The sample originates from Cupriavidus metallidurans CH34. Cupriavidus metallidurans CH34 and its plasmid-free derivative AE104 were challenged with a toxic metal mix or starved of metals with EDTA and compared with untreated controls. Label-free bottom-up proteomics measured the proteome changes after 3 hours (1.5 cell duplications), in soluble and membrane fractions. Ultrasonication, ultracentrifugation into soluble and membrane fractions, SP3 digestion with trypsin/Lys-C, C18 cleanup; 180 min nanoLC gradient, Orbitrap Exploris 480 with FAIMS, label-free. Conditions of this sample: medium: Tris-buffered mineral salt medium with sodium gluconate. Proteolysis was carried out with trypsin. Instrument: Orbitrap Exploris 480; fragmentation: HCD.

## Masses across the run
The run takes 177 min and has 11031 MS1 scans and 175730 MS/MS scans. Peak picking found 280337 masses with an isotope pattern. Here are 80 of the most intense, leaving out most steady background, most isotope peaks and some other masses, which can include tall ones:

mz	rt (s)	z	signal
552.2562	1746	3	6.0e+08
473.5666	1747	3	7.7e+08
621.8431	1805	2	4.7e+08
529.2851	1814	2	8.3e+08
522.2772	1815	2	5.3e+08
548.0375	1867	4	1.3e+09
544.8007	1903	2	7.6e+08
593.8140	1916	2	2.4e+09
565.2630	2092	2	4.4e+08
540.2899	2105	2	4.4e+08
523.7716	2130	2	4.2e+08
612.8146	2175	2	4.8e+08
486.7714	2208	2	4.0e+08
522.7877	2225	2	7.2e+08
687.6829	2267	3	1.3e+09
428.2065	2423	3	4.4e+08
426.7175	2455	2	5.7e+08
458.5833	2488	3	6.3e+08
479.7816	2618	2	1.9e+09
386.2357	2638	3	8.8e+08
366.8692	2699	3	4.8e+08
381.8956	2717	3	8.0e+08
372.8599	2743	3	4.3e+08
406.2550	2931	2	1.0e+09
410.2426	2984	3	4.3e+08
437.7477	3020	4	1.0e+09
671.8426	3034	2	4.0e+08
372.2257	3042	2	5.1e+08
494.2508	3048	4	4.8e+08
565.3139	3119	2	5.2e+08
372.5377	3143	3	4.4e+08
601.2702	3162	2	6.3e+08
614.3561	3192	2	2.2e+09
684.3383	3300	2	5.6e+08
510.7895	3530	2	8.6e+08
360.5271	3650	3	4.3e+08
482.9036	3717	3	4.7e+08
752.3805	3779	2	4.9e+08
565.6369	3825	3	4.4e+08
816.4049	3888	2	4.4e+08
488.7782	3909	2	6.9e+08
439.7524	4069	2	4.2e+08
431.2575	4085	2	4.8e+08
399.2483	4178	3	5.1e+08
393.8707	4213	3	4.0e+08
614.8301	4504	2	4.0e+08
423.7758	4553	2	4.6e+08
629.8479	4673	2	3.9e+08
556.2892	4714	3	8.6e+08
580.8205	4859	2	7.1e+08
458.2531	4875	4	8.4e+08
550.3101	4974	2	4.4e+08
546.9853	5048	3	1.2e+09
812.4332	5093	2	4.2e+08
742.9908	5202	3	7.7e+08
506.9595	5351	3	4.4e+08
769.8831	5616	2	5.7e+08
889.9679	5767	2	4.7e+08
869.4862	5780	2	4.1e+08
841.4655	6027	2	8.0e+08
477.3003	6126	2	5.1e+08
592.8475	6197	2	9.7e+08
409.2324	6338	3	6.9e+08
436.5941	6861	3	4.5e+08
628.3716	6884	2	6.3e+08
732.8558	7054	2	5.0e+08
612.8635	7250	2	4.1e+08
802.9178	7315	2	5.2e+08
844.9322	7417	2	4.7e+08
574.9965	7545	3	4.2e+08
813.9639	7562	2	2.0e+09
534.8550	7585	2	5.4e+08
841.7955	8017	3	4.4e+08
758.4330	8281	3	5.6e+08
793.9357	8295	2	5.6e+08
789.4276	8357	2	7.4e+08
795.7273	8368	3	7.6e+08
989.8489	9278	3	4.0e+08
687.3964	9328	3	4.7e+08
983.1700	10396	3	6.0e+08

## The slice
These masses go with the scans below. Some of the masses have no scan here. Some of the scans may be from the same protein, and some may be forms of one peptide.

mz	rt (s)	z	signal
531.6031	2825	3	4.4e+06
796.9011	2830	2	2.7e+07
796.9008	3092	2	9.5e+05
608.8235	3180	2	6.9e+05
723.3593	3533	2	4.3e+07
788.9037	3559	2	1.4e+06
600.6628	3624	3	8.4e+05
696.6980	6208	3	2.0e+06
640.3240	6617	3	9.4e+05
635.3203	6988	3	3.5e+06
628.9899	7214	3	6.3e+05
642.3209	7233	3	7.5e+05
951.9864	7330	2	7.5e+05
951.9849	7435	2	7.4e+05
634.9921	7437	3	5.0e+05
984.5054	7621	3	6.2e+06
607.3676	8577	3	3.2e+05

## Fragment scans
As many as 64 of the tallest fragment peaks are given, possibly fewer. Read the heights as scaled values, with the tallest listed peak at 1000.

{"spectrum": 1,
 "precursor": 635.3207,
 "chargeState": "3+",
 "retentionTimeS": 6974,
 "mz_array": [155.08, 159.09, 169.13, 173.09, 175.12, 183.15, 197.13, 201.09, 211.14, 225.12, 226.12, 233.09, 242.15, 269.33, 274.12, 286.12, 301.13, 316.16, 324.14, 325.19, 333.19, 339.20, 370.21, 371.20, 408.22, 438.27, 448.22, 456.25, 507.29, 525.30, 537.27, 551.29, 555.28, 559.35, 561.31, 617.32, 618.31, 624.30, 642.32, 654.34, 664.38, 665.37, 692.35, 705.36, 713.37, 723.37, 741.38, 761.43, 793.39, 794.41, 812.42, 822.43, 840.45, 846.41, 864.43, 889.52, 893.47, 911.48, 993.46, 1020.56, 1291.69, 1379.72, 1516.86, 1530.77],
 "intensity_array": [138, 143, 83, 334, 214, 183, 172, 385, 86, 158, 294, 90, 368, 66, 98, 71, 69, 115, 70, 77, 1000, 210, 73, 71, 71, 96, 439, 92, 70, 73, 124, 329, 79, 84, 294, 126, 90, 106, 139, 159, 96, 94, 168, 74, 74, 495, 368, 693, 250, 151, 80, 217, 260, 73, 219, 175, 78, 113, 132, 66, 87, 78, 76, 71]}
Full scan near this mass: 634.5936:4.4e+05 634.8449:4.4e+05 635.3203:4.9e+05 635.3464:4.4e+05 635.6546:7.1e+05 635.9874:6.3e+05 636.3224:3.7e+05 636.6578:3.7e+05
Candidates, best first:
* VPQLSESVAEATMLN[+0.9840]WK (confidence 0.98)
Fragment matches: 333.19 (y2), 448.22 (y3), 561.31 (y4), 692.35 (y5), 793.39 (y6), 864.43 (y7), 993.46 (y8), 197.13 (b2), 325.19 (b3), 438.27 (b4), 525.30 (b5), 654.34 (b6), 741.38 (b7), 840.45 (b8), 911.48 (b9), 316.16 (y2-NH3), 846.41 (y7-H2O), 507.29 (b5-H2O), 723.37 (b7-H2O), 822.43 (b8-H2O), 893.47 (b9-H2O), 169.13 (a2), 155.08 (int AT-H2O), 173.09 (int AT), 201.09 (int AE), 226.12 (int PQ), 233.09 (int TM), 242.15 (int QL), 339.20 (int PQL), 555.28 (int PQLSE), 159.09 (W immonium)

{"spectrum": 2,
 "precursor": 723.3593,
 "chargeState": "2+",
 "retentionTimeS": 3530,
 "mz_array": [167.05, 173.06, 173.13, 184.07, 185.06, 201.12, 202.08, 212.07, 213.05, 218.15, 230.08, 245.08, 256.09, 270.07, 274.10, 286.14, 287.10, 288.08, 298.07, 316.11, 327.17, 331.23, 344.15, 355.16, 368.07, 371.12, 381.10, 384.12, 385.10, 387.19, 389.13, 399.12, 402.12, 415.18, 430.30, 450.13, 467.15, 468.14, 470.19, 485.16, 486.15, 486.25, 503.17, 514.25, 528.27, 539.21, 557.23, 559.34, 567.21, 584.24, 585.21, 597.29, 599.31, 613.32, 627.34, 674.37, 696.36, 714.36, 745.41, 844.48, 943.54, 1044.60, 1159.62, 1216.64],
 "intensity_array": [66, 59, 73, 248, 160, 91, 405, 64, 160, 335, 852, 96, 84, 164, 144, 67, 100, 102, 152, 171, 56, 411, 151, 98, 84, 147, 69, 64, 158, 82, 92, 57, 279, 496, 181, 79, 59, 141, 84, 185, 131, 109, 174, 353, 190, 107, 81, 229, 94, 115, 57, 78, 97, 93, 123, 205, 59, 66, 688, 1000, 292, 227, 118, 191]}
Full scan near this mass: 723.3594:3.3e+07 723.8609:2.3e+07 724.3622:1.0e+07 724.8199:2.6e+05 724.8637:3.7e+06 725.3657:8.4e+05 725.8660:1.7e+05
Candidates, best first:
* NDGDTVVADEVIAK (confidence 0.99)
Fragment matches: 218.15 (y2), 331.23 (y3), 430.30 (y4), 559.34 (y5), 674.37 (y6), 745.41 (y7), 844.48 (y8), 943.54 (y9), 1044.60 (y10), 1159.62 (y11), 1216.64 (y12), 230.08 (b2), 287.10 (b3), 402.12 (b4), 503.17 (b5), 201.12 (y2-NH3), 212.07 (b2-H2O), 213.05 (b2-NH3), 270.07 (b3-NH3), 384.12 (b4-H2O), 385.10 (b4-NH3), 485.16 (b5-H2O), 486.15 (b5-NH3), 585.21 (b6-NH3), 202.08 (a2), 173.06 (int DG), 245.08 (int DE), 256.09 (int GDT-H2O), 274.10 (int GDT), 286.14 (int VAD), 288.08 (int DGD), 316.11 (int ADE), 344.15 (int DEV), 389.13 (int DGDT), 415.18 (int VADE)

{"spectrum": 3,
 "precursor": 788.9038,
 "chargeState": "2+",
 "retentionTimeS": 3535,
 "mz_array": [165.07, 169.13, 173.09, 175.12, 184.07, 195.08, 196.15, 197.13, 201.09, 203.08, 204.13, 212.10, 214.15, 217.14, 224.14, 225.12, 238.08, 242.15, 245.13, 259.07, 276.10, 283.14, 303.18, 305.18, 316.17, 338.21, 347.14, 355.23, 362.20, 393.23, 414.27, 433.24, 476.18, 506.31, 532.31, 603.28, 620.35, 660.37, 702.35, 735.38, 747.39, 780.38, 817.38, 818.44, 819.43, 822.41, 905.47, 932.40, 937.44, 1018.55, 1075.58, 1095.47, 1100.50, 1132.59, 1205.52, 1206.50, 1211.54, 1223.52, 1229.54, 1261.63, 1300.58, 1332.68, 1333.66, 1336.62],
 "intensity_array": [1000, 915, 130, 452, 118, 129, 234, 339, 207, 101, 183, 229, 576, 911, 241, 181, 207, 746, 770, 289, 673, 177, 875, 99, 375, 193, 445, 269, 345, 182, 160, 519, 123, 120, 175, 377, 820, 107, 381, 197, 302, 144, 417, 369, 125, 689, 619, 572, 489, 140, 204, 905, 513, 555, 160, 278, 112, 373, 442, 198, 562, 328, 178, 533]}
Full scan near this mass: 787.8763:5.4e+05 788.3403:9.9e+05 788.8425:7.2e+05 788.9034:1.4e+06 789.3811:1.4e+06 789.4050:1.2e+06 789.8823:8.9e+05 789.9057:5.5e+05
Candidates, best first:
* LMAEGGLSASQVAGTGK (confidence 0.99)
Fragment matches: 204.13 (y2), 305.18 (y3), 362.20 (y4), 433.24 (y5), 532.31 (y6), 660.37 (y7), 747.39 (y8), 818.44 (y9), 905.47 (y10), 1018.55 (y11), 1075.58 (y12), 1132.59 (y13), 1261.63 (y14), 1332.68 (y15), 245.13 (b2), 316.17 (b3), 217.14 (a2)
Probable co-eluting peptide: QLLQYDDVANDQR (2+), giving 175.12 (y1), 242.15 (b2), 303.18 (y2), 355.23 (b3), 702.35 (y6), 817.38 (y7), 932.40 (y8), 1095.47 (y9), 1223.52 (y10), 1336.62 (y11)

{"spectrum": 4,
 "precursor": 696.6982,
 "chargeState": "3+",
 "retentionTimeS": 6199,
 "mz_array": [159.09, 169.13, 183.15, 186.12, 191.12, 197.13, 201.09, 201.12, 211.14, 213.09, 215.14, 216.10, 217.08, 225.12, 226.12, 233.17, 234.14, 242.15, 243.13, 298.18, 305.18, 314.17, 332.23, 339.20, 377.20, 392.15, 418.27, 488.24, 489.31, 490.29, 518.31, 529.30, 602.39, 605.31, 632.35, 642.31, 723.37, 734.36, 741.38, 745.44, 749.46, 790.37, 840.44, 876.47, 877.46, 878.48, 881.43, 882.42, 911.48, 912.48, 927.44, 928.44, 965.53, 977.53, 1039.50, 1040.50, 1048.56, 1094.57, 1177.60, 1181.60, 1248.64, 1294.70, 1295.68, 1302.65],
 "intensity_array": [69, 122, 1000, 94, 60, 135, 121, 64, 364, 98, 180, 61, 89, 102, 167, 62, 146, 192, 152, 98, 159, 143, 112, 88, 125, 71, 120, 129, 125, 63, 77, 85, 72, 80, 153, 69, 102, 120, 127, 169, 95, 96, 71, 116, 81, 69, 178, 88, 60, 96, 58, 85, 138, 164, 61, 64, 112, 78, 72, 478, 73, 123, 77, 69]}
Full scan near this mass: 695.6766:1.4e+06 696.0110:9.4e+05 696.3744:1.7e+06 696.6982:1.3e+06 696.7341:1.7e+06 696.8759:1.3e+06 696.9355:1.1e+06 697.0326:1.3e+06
Compared with scan 1, the neutral mass is about 184.13 Da heavier. The peaks in common include scan 1's b2, b7, b8 and b9. Moved by the same mass: scan 1's y3 to 632.35 (y4 here), y4 to 745.44 (y5 here), y5 to 876.47 (y6 here), y6 to 977.53 (y7 here), y7 to 1048.56 (y8 here).
Candidates, best first:
* VPQLSESVAEATMLNWK[+57.0215]K (confidence 0.55)
* VPQLSESVAEATMLNWKK[+57.0215] (confidence 0.20)
* something else (confidence 0.25)
The fragments leave the site open.
Fragment matches (top candidate): 332.23 (y2), 518.31 (y3), 632.35 (y4), 745.44 (y5), 876.47 (y6), 977.53 (y7), 1048.56 (y8), 1177.60 (y9), 1248.64 (y10), 197.13 (b2), 741.38 (b7), 840.44 (b8), 911.48 (b9), 723.37 (b7-H2O), 169.13 (a2), 339.20 (int PQL), 159.09 (W immonium)

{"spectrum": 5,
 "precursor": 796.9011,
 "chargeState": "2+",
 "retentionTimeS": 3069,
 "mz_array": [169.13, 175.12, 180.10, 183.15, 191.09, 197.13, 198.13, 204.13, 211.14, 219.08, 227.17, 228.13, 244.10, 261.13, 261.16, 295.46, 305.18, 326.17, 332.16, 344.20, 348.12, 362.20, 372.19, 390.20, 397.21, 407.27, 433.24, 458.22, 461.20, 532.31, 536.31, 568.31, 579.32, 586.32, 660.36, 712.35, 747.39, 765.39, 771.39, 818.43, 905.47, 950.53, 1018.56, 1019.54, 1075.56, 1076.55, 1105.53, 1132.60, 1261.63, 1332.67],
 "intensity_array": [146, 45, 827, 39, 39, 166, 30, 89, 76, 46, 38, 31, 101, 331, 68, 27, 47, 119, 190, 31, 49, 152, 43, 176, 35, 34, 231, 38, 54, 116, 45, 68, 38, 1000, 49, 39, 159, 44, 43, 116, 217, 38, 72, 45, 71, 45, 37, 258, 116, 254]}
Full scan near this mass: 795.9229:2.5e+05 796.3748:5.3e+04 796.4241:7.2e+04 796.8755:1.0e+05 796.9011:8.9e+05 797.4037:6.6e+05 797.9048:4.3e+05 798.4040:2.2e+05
Compared with scan 3, this peptide measures about 15.99 Da heavier. The peaks in common include that scan's y8, y9, y10, y11, y12, y13, y14 and y15. Shifted by that mass: scan 3's b2 to 261.13, b3 to 332.16.
Candidates, best first:
* LM[+15.9949]AEGGLSASQVAGTGK (confidence 0.99)
Fragment matches: 204.13 (y2), 305.18 (y3), 362.20 (y4), 433.24 (y5), 532.31 (y6), 660.36 (y7), 747.39 (y8), 818.43 (y9), 905.47 (y10), 1018.56 (y11), 1075.56 (y12), 1132.60 (y13), 1261.63 (y14), 1332.67 (y15), 261.13 (b2), 332.16 (b3), 461.20 (b4), 344.20 (y4-H2O), 197.13 (b2-CH4SO), 397.21 (b4-CH4SO), 191.09 (int M[+15.9949]A-CO), 219.08 (int M[+15.9949]A), 228.13 (int QV), 348.12 (int M[+15.9949]AE), 198.13 (b2-CH4SO M+1)

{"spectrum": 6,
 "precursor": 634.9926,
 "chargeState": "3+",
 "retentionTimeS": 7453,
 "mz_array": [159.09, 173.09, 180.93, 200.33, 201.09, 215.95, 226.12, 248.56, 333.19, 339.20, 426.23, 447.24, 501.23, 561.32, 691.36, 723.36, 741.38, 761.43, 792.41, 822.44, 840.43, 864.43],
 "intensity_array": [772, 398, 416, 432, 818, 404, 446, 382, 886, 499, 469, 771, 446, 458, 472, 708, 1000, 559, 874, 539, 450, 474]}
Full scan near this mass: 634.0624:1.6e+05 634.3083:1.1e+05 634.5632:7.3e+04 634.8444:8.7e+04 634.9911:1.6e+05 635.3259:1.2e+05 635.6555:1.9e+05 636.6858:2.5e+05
Compared with scan 1, the neutral mass is about 0.98 Da lighter. Shared peaks include scan 1's b7 and y2. Shifted by that mass: scan 1's y3 to 447.24, y5 to 691.36, y6 to 792.41.
Candidates, best first:
* VPQLSESVAEATMLNWK (confidence 0.90)
Fragment matches: 333.19 (y2), 447.24 (y3), 691.36 (y5), 792.41 (y6), 741.38 (b7), 840.43 (b8), 723.36 (b7-H2O), 822.44 (b8-H2O), 173.09 (int AT), 201.09 (int AE), 226.12 (int PQ), 339.20 (int PQL), 426.23 (int PQLS), 159.09 (W immonium)

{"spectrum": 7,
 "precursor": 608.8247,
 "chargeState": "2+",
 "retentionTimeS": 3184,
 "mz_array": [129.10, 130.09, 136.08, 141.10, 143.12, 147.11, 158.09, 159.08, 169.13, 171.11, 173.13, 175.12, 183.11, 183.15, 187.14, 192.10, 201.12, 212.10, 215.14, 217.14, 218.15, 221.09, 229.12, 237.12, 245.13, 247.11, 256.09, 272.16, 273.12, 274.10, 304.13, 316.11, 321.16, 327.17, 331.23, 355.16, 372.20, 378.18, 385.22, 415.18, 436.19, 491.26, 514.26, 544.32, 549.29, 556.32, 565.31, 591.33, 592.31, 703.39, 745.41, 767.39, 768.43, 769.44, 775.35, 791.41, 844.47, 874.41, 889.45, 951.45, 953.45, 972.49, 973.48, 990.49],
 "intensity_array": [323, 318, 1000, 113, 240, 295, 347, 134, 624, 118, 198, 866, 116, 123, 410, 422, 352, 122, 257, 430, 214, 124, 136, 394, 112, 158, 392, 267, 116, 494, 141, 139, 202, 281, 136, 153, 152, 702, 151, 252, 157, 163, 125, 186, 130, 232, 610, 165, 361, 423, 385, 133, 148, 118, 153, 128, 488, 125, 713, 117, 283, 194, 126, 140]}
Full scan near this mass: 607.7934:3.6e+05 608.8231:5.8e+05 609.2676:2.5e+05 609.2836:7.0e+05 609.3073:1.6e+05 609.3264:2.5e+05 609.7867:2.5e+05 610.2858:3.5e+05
Compared with scan 2, the neutral mass is about 229.07 Da lighter. Shared peaks include that scan's y2, y3, y7 and y8. Shifted by that mass: scan 2's b5 to 274.10 (b3 here).
Candidates, best first:
* GDTVVADEVIAK (confidence 0.99)
Fragment matches: 147.11 (y1), 218.15 (y2), 331.23 (y3), 745.41 (y7), 844.47 (y8), 274.10 (b3), 129.10 (y1-H2O), 130.09 (y1-NH3), 201.12 (y2-NH3), 256.09 (b3-H2O), 355.16 (b4-H2O)

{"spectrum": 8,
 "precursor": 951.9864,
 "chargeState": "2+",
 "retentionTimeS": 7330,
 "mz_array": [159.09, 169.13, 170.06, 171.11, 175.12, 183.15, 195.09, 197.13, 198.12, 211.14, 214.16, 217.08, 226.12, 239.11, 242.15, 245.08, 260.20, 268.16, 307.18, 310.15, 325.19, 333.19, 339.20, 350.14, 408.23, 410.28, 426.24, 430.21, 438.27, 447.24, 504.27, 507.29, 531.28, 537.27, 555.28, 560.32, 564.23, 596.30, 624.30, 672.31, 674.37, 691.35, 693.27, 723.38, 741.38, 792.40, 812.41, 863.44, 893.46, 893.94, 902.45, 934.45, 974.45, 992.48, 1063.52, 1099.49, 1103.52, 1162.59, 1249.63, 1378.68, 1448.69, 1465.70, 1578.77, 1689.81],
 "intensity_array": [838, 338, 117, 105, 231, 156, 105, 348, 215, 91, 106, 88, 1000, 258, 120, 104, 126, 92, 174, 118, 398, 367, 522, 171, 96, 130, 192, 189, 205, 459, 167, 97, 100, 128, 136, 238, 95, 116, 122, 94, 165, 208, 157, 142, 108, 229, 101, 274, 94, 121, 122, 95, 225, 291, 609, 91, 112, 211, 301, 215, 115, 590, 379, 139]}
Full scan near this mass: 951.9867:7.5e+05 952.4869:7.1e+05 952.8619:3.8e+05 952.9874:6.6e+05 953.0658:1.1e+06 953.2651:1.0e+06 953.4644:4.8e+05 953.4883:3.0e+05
Same neutral mass as scan 6, at another charge, but 2 min earlier. Recurring here: scan 6's b7, y2, y3, y5 and y6.
Candidates, best first:
* VPQLSESVAEATMLNWK (confidence 0.99)
Fragment matches: 333.19 (y2), 447.24 (y3), 560.32 (y4), 691.35 (y5), 792.40 (y6), 863.44 (y7), 992.48 (y8), 1063.52 (y9), 1162.59 (y10), 1249.63 (y11), 1378.68 (y12), 1465.70 (y13), 1578.77 (y14), 902.45 (y16^2), 197.13 (b2), 325.19 (b3), 438.27 (b4), 741.38 (b7), 430.21 (y3-NH3), 1448.69 (y13-NH3), 1689.81 (y15-NH3), 893.94 (y16-NH3^2), 307.18 (b3-H2O), 507.29 (b5-H2O), 723.38 (b7-H2O), 893.46 (b9-H2O), 169.13 (a2), 410.28 (a4), 171.11 (int VA), 198.12 (int PQ-CO), 214.16 (int QL-CO), 217.08 (int SE), 226.12 (int PQ), 242.15 (int QL), 339.20 (int PQL), 426.24 (int PQLS), 555.28 (int PQLSE), 159.09 (W immonium)

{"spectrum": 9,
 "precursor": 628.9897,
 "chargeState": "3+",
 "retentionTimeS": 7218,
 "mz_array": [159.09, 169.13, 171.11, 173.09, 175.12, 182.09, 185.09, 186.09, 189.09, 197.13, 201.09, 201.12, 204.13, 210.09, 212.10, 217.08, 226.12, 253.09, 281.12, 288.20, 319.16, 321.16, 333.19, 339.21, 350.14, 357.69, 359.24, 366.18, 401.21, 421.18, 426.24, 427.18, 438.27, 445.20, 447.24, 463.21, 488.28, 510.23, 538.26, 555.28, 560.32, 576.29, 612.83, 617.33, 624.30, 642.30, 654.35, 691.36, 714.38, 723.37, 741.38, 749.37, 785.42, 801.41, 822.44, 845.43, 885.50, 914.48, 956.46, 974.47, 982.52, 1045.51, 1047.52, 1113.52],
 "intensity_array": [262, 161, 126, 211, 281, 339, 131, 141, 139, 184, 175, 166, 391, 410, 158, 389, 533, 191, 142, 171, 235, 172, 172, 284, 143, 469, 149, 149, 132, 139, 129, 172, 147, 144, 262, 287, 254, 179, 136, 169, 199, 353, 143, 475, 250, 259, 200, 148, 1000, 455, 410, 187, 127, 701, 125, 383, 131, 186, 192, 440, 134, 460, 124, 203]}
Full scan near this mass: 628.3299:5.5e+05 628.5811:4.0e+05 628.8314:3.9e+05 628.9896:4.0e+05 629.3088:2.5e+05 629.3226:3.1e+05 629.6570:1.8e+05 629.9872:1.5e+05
Against scan 6, the neutral mass is about 18.01 Da lighter. Recurring here: scan 6's b7, y2, y3 and y5.
Candidates, best first:
* VPQLSESVAEAT[-18.0106]MLNWK (confidence 0.85)
* something else (confidence 0.15)
Fragment matches: 333.19 (y2), 447.24 (y3), 560.32 (y4), 691.36 (y5), 845.43 (y7), 974.47 (y8), 1045.51 (y9), 197.13 (b2), 438.27 (b4), 654.35 (b6), 741.38 (b7), 956.46 (y8-H2O), 723.37 (b7-H2O), 822.44 (b8-H2O), 169.13 (a2), 426.24 (int PQLS), 555.28 (int PQLSE), 159.09 (W immonium)

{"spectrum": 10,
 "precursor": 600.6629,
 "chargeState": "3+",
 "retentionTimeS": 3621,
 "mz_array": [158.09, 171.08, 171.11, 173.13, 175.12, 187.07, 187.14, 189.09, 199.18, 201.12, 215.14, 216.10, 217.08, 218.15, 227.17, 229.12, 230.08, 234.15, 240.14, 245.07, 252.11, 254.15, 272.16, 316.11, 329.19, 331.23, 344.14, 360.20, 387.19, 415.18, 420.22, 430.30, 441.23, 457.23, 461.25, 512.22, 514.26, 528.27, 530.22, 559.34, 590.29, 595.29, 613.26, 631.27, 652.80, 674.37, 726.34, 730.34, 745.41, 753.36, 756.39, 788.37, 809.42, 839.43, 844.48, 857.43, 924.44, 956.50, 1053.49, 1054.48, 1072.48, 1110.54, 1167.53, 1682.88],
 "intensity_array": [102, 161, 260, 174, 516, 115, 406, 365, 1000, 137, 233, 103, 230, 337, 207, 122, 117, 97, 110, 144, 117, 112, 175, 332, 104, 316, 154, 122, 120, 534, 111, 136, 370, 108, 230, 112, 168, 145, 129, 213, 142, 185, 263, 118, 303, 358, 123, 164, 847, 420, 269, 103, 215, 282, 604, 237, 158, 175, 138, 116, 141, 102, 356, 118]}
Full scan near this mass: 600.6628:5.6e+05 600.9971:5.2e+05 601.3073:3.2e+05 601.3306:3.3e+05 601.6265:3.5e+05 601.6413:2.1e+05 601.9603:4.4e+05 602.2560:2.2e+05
Against scan 2, this peptide measures about 354.26 Da heavier. The peaks in common include that scan's y2, y3, y4, y5, y6, y7 and y8. Moved by the same mass: scan 2's b4 to 756.39 (b7 here), b5 to 857.43 (b8 here).
Candidates, best first:
* IIKNDGDTVVADEVIAK (confidence 0.99)
Fragment matches: 218.15 (y2), 331.23 (y3), 430.30 (y4), 559.34 (y5), 674.37 (y6), 745.41 (y7), 844.48 (y8), 227.17 (b2), 756.39 (b7), 857.43 (b8), 956.50 (b9), 201.12 (y2-NH3), 839.43 (b8-H2O), 420.22 (b8-H2O^2), 199.18 (a2), 316.11 (int ADE), 344.14 (int DEV), 415.18 (int VADE)

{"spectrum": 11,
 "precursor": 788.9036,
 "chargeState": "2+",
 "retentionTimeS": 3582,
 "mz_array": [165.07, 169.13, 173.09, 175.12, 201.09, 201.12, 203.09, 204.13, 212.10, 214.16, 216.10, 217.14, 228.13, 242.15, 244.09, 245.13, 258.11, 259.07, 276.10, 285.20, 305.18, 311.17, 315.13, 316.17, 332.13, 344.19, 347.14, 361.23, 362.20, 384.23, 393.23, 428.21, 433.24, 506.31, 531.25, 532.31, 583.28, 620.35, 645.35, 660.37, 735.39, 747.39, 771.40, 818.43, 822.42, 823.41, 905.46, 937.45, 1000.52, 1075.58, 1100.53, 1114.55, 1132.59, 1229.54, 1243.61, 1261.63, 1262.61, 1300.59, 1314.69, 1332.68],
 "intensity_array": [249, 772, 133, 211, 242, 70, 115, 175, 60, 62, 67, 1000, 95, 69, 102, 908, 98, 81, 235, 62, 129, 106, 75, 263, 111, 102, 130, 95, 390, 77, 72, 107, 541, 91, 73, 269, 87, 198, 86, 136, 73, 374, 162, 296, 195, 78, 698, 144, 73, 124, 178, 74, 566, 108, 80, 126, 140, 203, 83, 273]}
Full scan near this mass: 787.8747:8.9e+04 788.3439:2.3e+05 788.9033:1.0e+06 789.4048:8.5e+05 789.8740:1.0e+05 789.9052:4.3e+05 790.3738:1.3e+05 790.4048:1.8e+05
The same precursor as scan 3. The peaks in common include that scan's y7, y8, y9, y10, y12, y13, y14 and y15.
Candidates, best first:
* LMAEGGLSASQVAGTGK (confidence 0.99)
Fragment matches: 204.13 (y2), 305.18 (y3), 362.20 (y4), 433.24 (y5), 532.31 (y6), 660.37 (y7), 747.39 (y8), 818.43 (y9), 905.46 (y10), 1075.58 (y12), 1132.59 (y13), 1261.63 (y14), 1332.68 (y15), 245.13 (b2), 316.17 (b3), 344.19 (y4-H2O), 1243.61 (y14-H2O), 217.14 (a2), 173.09 (int AE-CO), 201.09 (int AE), 201.12 (int LS), 203.09 (int MA), 216.10 (int SQ), 228.13 (int QV), 244.09 (int EGG), 258.11 (int AEG), 315.13 (int AEGG), 332.13 (int MAE)

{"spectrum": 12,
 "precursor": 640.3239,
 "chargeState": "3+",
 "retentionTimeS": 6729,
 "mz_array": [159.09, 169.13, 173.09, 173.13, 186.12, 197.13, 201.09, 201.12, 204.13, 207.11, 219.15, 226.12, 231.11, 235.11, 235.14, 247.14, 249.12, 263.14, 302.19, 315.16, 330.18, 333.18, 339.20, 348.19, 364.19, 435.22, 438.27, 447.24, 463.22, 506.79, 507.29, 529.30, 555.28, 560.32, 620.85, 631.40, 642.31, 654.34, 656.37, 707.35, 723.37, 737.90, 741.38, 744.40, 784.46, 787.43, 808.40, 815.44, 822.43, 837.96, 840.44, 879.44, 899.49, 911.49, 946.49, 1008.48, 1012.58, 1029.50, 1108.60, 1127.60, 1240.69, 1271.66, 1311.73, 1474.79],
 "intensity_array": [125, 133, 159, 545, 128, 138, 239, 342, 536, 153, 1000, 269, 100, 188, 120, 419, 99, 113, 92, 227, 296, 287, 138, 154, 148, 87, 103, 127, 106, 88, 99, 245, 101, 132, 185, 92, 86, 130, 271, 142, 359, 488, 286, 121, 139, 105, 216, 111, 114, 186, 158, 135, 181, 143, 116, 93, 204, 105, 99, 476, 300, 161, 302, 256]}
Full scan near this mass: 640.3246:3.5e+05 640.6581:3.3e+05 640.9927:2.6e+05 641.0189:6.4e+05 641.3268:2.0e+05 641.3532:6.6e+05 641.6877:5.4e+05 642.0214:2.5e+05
Against scan 8, this peptide measures about 15.99 Da heavier. Recurring here: that scan's b2, b4, b7, y3 and y4. Moved by the same mass: that scan's y5 to 707.35, y6 to 808.40, y7 to 879.44, y8 to 1008.48.
Candidates, best first:
* VPQLSESVAEATM[+15.9949]LNWK (confidence 0.99)
Fragment matches: 447.24 (y3), 560.32 (y4), 707.35 (y5), 808.40 (y6), 879.44 (y7), 1008.48 (y8), 197.13 (b2), 438.27 (b4), 654.34 (b6), 741.38 (b7), 840.44 (b8), 911.49 (b9), 815.44 (y7-CH4SO), 507.29 (b5-H2O), 723.37 (b7-H2O), 822.43 (b8-H2O), 169.13 (a2), 339.20 (int PQL), 555.28 (int PQLSE), 642.31 (int PQLSES), 159.09 (W immonium)

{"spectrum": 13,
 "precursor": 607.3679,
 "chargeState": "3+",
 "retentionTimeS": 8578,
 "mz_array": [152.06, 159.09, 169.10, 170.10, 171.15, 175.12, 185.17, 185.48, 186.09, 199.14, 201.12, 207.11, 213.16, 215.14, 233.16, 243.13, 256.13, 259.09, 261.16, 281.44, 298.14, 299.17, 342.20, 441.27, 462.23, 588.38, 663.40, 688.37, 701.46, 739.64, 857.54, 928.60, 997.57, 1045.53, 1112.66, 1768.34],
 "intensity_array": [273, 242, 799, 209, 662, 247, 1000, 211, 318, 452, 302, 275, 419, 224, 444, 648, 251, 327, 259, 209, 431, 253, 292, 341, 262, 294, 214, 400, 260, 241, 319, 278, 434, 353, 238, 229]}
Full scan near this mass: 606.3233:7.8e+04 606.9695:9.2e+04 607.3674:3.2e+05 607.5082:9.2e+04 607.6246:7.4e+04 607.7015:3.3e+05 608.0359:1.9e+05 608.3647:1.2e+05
Candidates, best first:
* VVLEVPAPSAGVLSQIIK (confidence 0.90)
Fragment matches: 588.38 (y5), 701.46 (y6), 857.54 (y8), 928.60 (y9), 1112.66 (y11), 199.14 (b2), 441.27 (b4), 171.15 (a2), 256.13 (int APS), 342.20 (int VLE)

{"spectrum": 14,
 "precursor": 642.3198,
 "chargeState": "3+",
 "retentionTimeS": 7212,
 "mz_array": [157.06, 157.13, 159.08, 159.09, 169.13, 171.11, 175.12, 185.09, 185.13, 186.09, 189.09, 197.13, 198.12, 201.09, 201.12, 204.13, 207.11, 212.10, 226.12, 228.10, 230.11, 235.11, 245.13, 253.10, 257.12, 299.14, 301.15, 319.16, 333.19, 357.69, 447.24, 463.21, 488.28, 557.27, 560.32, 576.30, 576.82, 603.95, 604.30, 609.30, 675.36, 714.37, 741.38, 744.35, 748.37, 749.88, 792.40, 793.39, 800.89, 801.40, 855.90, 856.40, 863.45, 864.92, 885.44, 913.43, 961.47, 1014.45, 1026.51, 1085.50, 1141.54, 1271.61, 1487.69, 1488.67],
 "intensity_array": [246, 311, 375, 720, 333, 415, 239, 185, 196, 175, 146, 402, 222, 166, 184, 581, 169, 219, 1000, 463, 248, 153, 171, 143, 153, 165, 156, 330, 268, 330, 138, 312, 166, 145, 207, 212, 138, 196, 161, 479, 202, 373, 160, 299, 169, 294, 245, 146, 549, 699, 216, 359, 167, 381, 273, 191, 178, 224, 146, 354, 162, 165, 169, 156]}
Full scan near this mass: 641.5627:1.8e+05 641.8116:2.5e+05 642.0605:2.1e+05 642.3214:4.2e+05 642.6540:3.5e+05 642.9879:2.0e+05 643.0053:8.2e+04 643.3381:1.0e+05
Against scan 8, this peptide measures about 21.98 Da heavier. Recurring here: that scan's b2, b7, y2, y3, y4, y6 and y7. Shifted by that mass, divided by the ion's charge: scan 8's y8 to 1014.45, y9 to 1085.50, y11 to 1271.61, y13 to 1487.69, y16^2 to 913.43.
Candidates, best first:
* VPQLSESVAEATMLNWK with a sodium ion in place of a proton (+21.982 Da); the site is not settled (confidence 0.90)
Fragment matches: 333.19 (y2), 447.24 (y3), 560.32 (y4), 792.40 (y6), 863.45 (y7), 1014.45 (y8), 1085.50 (y9), 1271.61 (y11), 1487.69 (y13), 744.35 (y13^2), 800.89 (y14^2), 864.92 (y15^2), 913.43 (y16^2), 609.30 (y16^3), 197.13 (b2), 741.38 (b7), 855.90 (y15-H2O^2), 856.40 (y15-NH3^2), 169.13 (a2), 159.09 (W immonium), 801.40 (y14^2 M+1)

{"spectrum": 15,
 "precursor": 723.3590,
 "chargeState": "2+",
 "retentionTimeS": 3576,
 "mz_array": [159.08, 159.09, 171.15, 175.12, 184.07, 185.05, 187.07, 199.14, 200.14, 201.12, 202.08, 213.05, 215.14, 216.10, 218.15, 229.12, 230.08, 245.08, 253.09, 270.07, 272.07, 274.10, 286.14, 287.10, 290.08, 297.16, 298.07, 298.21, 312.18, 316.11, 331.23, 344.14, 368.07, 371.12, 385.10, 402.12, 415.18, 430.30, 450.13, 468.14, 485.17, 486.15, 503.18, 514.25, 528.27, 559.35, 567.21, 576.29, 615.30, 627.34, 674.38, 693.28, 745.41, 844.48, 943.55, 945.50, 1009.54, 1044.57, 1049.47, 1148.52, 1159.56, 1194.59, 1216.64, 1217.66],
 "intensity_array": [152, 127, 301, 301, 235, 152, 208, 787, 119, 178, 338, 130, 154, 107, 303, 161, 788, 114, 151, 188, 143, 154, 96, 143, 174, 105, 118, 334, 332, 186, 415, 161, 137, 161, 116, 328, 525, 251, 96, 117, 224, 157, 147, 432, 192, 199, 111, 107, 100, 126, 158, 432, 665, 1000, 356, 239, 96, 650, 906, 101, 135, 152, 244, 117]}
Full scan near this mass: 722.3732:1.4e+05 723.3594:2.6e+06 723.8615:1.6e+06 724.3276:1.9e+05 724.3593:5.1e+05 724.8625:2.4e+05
The same precursor as scan 2. Shared peaks include scan 2's y3, y4, y5, y6, y7, y8, y9 and y12.
Candidates, best first:
* NDGDTVVADEVIAK (confidence 0.99)
Fragment matches: 218.15 (y2), 331.23 (y3), 430.30 (y4), 559.35 (y5), 674.38 (y6), 745.41 (y7), 844.48 (y8), 943.55 (y9), 1216.64 (y12), 230.08 (b2), 287.10 (b3), 402.12 (b4), 503.18 (b5), 201.12 (y2-NH3), 213.05 (b2-NH3), 270.07 (b3-NH3), 385.10 (b4-NH3), 485.17 (b5-H2O), 486.15 (b5-NH3), 202.08 (a2), 274.10 (int GDT), 286.14 (int VAD), 316.11 (int ADE), 344.14 (int DEV), 415.18 (int VADE)

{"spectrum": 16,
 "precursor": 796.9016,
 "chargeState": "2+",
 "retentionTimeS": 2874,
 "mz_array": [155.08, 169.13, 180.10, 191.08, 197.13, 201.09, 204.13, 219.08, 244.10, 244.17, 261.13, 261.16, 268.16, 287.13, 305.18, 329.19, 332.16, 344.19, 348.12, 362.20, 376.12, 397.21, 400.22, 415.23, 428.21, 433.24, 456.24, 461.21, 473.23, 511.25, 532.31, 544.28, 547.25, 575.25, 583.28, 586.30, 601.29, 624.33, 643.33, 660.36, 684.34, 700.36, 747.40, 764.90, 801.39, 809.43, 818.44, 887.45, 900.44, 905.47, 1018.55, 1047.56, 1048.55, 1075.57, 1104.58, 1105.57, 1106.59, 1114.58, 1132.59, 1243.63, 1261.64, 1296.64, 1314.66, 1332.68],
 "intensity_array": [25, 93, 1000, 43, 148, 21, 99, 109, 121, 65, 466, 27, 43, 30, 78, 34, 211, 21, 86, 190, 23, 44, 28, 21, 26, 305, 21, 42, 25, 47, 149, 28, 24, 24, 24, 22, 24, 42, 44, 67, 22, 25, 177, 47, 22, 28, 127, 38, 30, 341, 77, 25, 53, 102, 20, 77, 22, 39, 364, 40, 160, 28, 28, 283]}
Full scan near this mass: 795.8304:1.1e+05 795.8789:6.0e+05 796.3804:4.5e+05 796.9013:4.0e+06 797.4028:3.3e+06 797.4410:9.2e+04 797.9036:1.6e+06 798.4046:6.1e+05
The same precursor as scan 5, but 3 min earlier. The peaks in common include that scan's y8, y9, y10, y11, y12, y13, y14 and y15.
Candidates, best first:
* LM[+15.9949]AEGGLSASQVAGTGK (confidence 0.99)
Fragment matches: 204.13 (y2), 305.18 (y3), 362.20 (y4), 433.24 (y5), 532.31 (y6), 660.36 (y7), 747.40 (y8), 818.44 (y9), 905.47 (y10), 1018.55 (y11), 1075.57 (y12), 1132.59 (y13), 1261.64 (y14), 1332.68 (y15), 261.13 (b2), 332.16 (b3), 461.21 (b4), 575.25 (b6), 344.19 (y4-H2O), 415.23 (y5-H2O), 643.33 (y7-NH3), 887.45 (y10-H2O), 1114.58 (y13-H2O), 1243.63 (y14-H2O), 1314.66 (y15-H2O), 197.13 (b2-CH4SO), 268.16 (b3-CH4SO), 397.21 (b4-CH4SO), 511.25 (b6-CH4SO), 624.33 (b7-CH4SO), 547.25 (a6), 764.90 (precursor-CH4SO^2), 191.08 (int M[+15.9949]A-CO), 201.09 (int AE), 219.08 (int M[+15.9949]A), 287.13 (int ASQ), 348.12 (int M[+15.9949]AE)

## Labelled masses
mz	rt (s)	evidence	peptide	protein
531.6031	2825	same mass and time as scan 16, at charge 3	LM[+15.9949]AEGGLSASQVAGTGK	sucB
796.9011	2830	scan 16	LM[+15.9949]AEGGLSASQVAGTGK	sucB
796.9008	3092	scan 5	LM[+15.9949]AEGGLSASQVAGTGK	sucB
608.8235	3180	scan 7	GDTVVADEVIAK	sucB
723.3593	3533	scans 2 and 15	NDGDTVVADEVIAK	sucB
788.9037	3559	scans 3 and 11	LMAEGGLSASQVAGTGK	sucB
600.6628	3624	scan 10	IIKNDGDTVVADEVIAK	sucB
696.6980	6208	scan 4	VPQLSESVAEATMLNWK[+57.0215]K (uncertain)	sucB, if the peptide is right
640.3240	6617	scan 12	VPQLSESVAEATM[+15.9949]LNWK	sucB
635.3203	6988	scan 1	VPQLSESVAEATMLN[+0.9840]WK	sucB
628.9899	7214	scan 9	VPQLSESVAEAT[-18.0106]MLNWK	sucB
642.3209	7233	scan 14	VPQLSESVAEATMLNWK with a sodium ion in place of a proton (+21.982 Da); the site is not settled	sucB
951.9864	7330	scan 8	VPQLSESVAEATMLNWK	sucB
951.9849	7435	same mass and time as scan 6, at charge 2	VPQLSESVAEATMLNWK	sucB
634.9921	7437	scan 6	VPQLSESVAEATMLNWK	sucB
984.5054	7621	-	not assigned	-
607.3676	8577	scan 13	VVLEVPAPSAGVLSQIIK	sucB

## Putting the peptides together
- Scans 1, 2, 3, 5, 6, 7, 8, 9, 10, 11, 12, 13, 14, 15 and 16: 6 peptides of Dihydrolipoyllysine-residue succinyltransferase component of 2-oxoglutarate dehydrogenase complex (sucB, Q1LLP8). These scans cover residues 8-24, 45-76 and 124-140 of its 419 residues. Scan 4 may belong here too.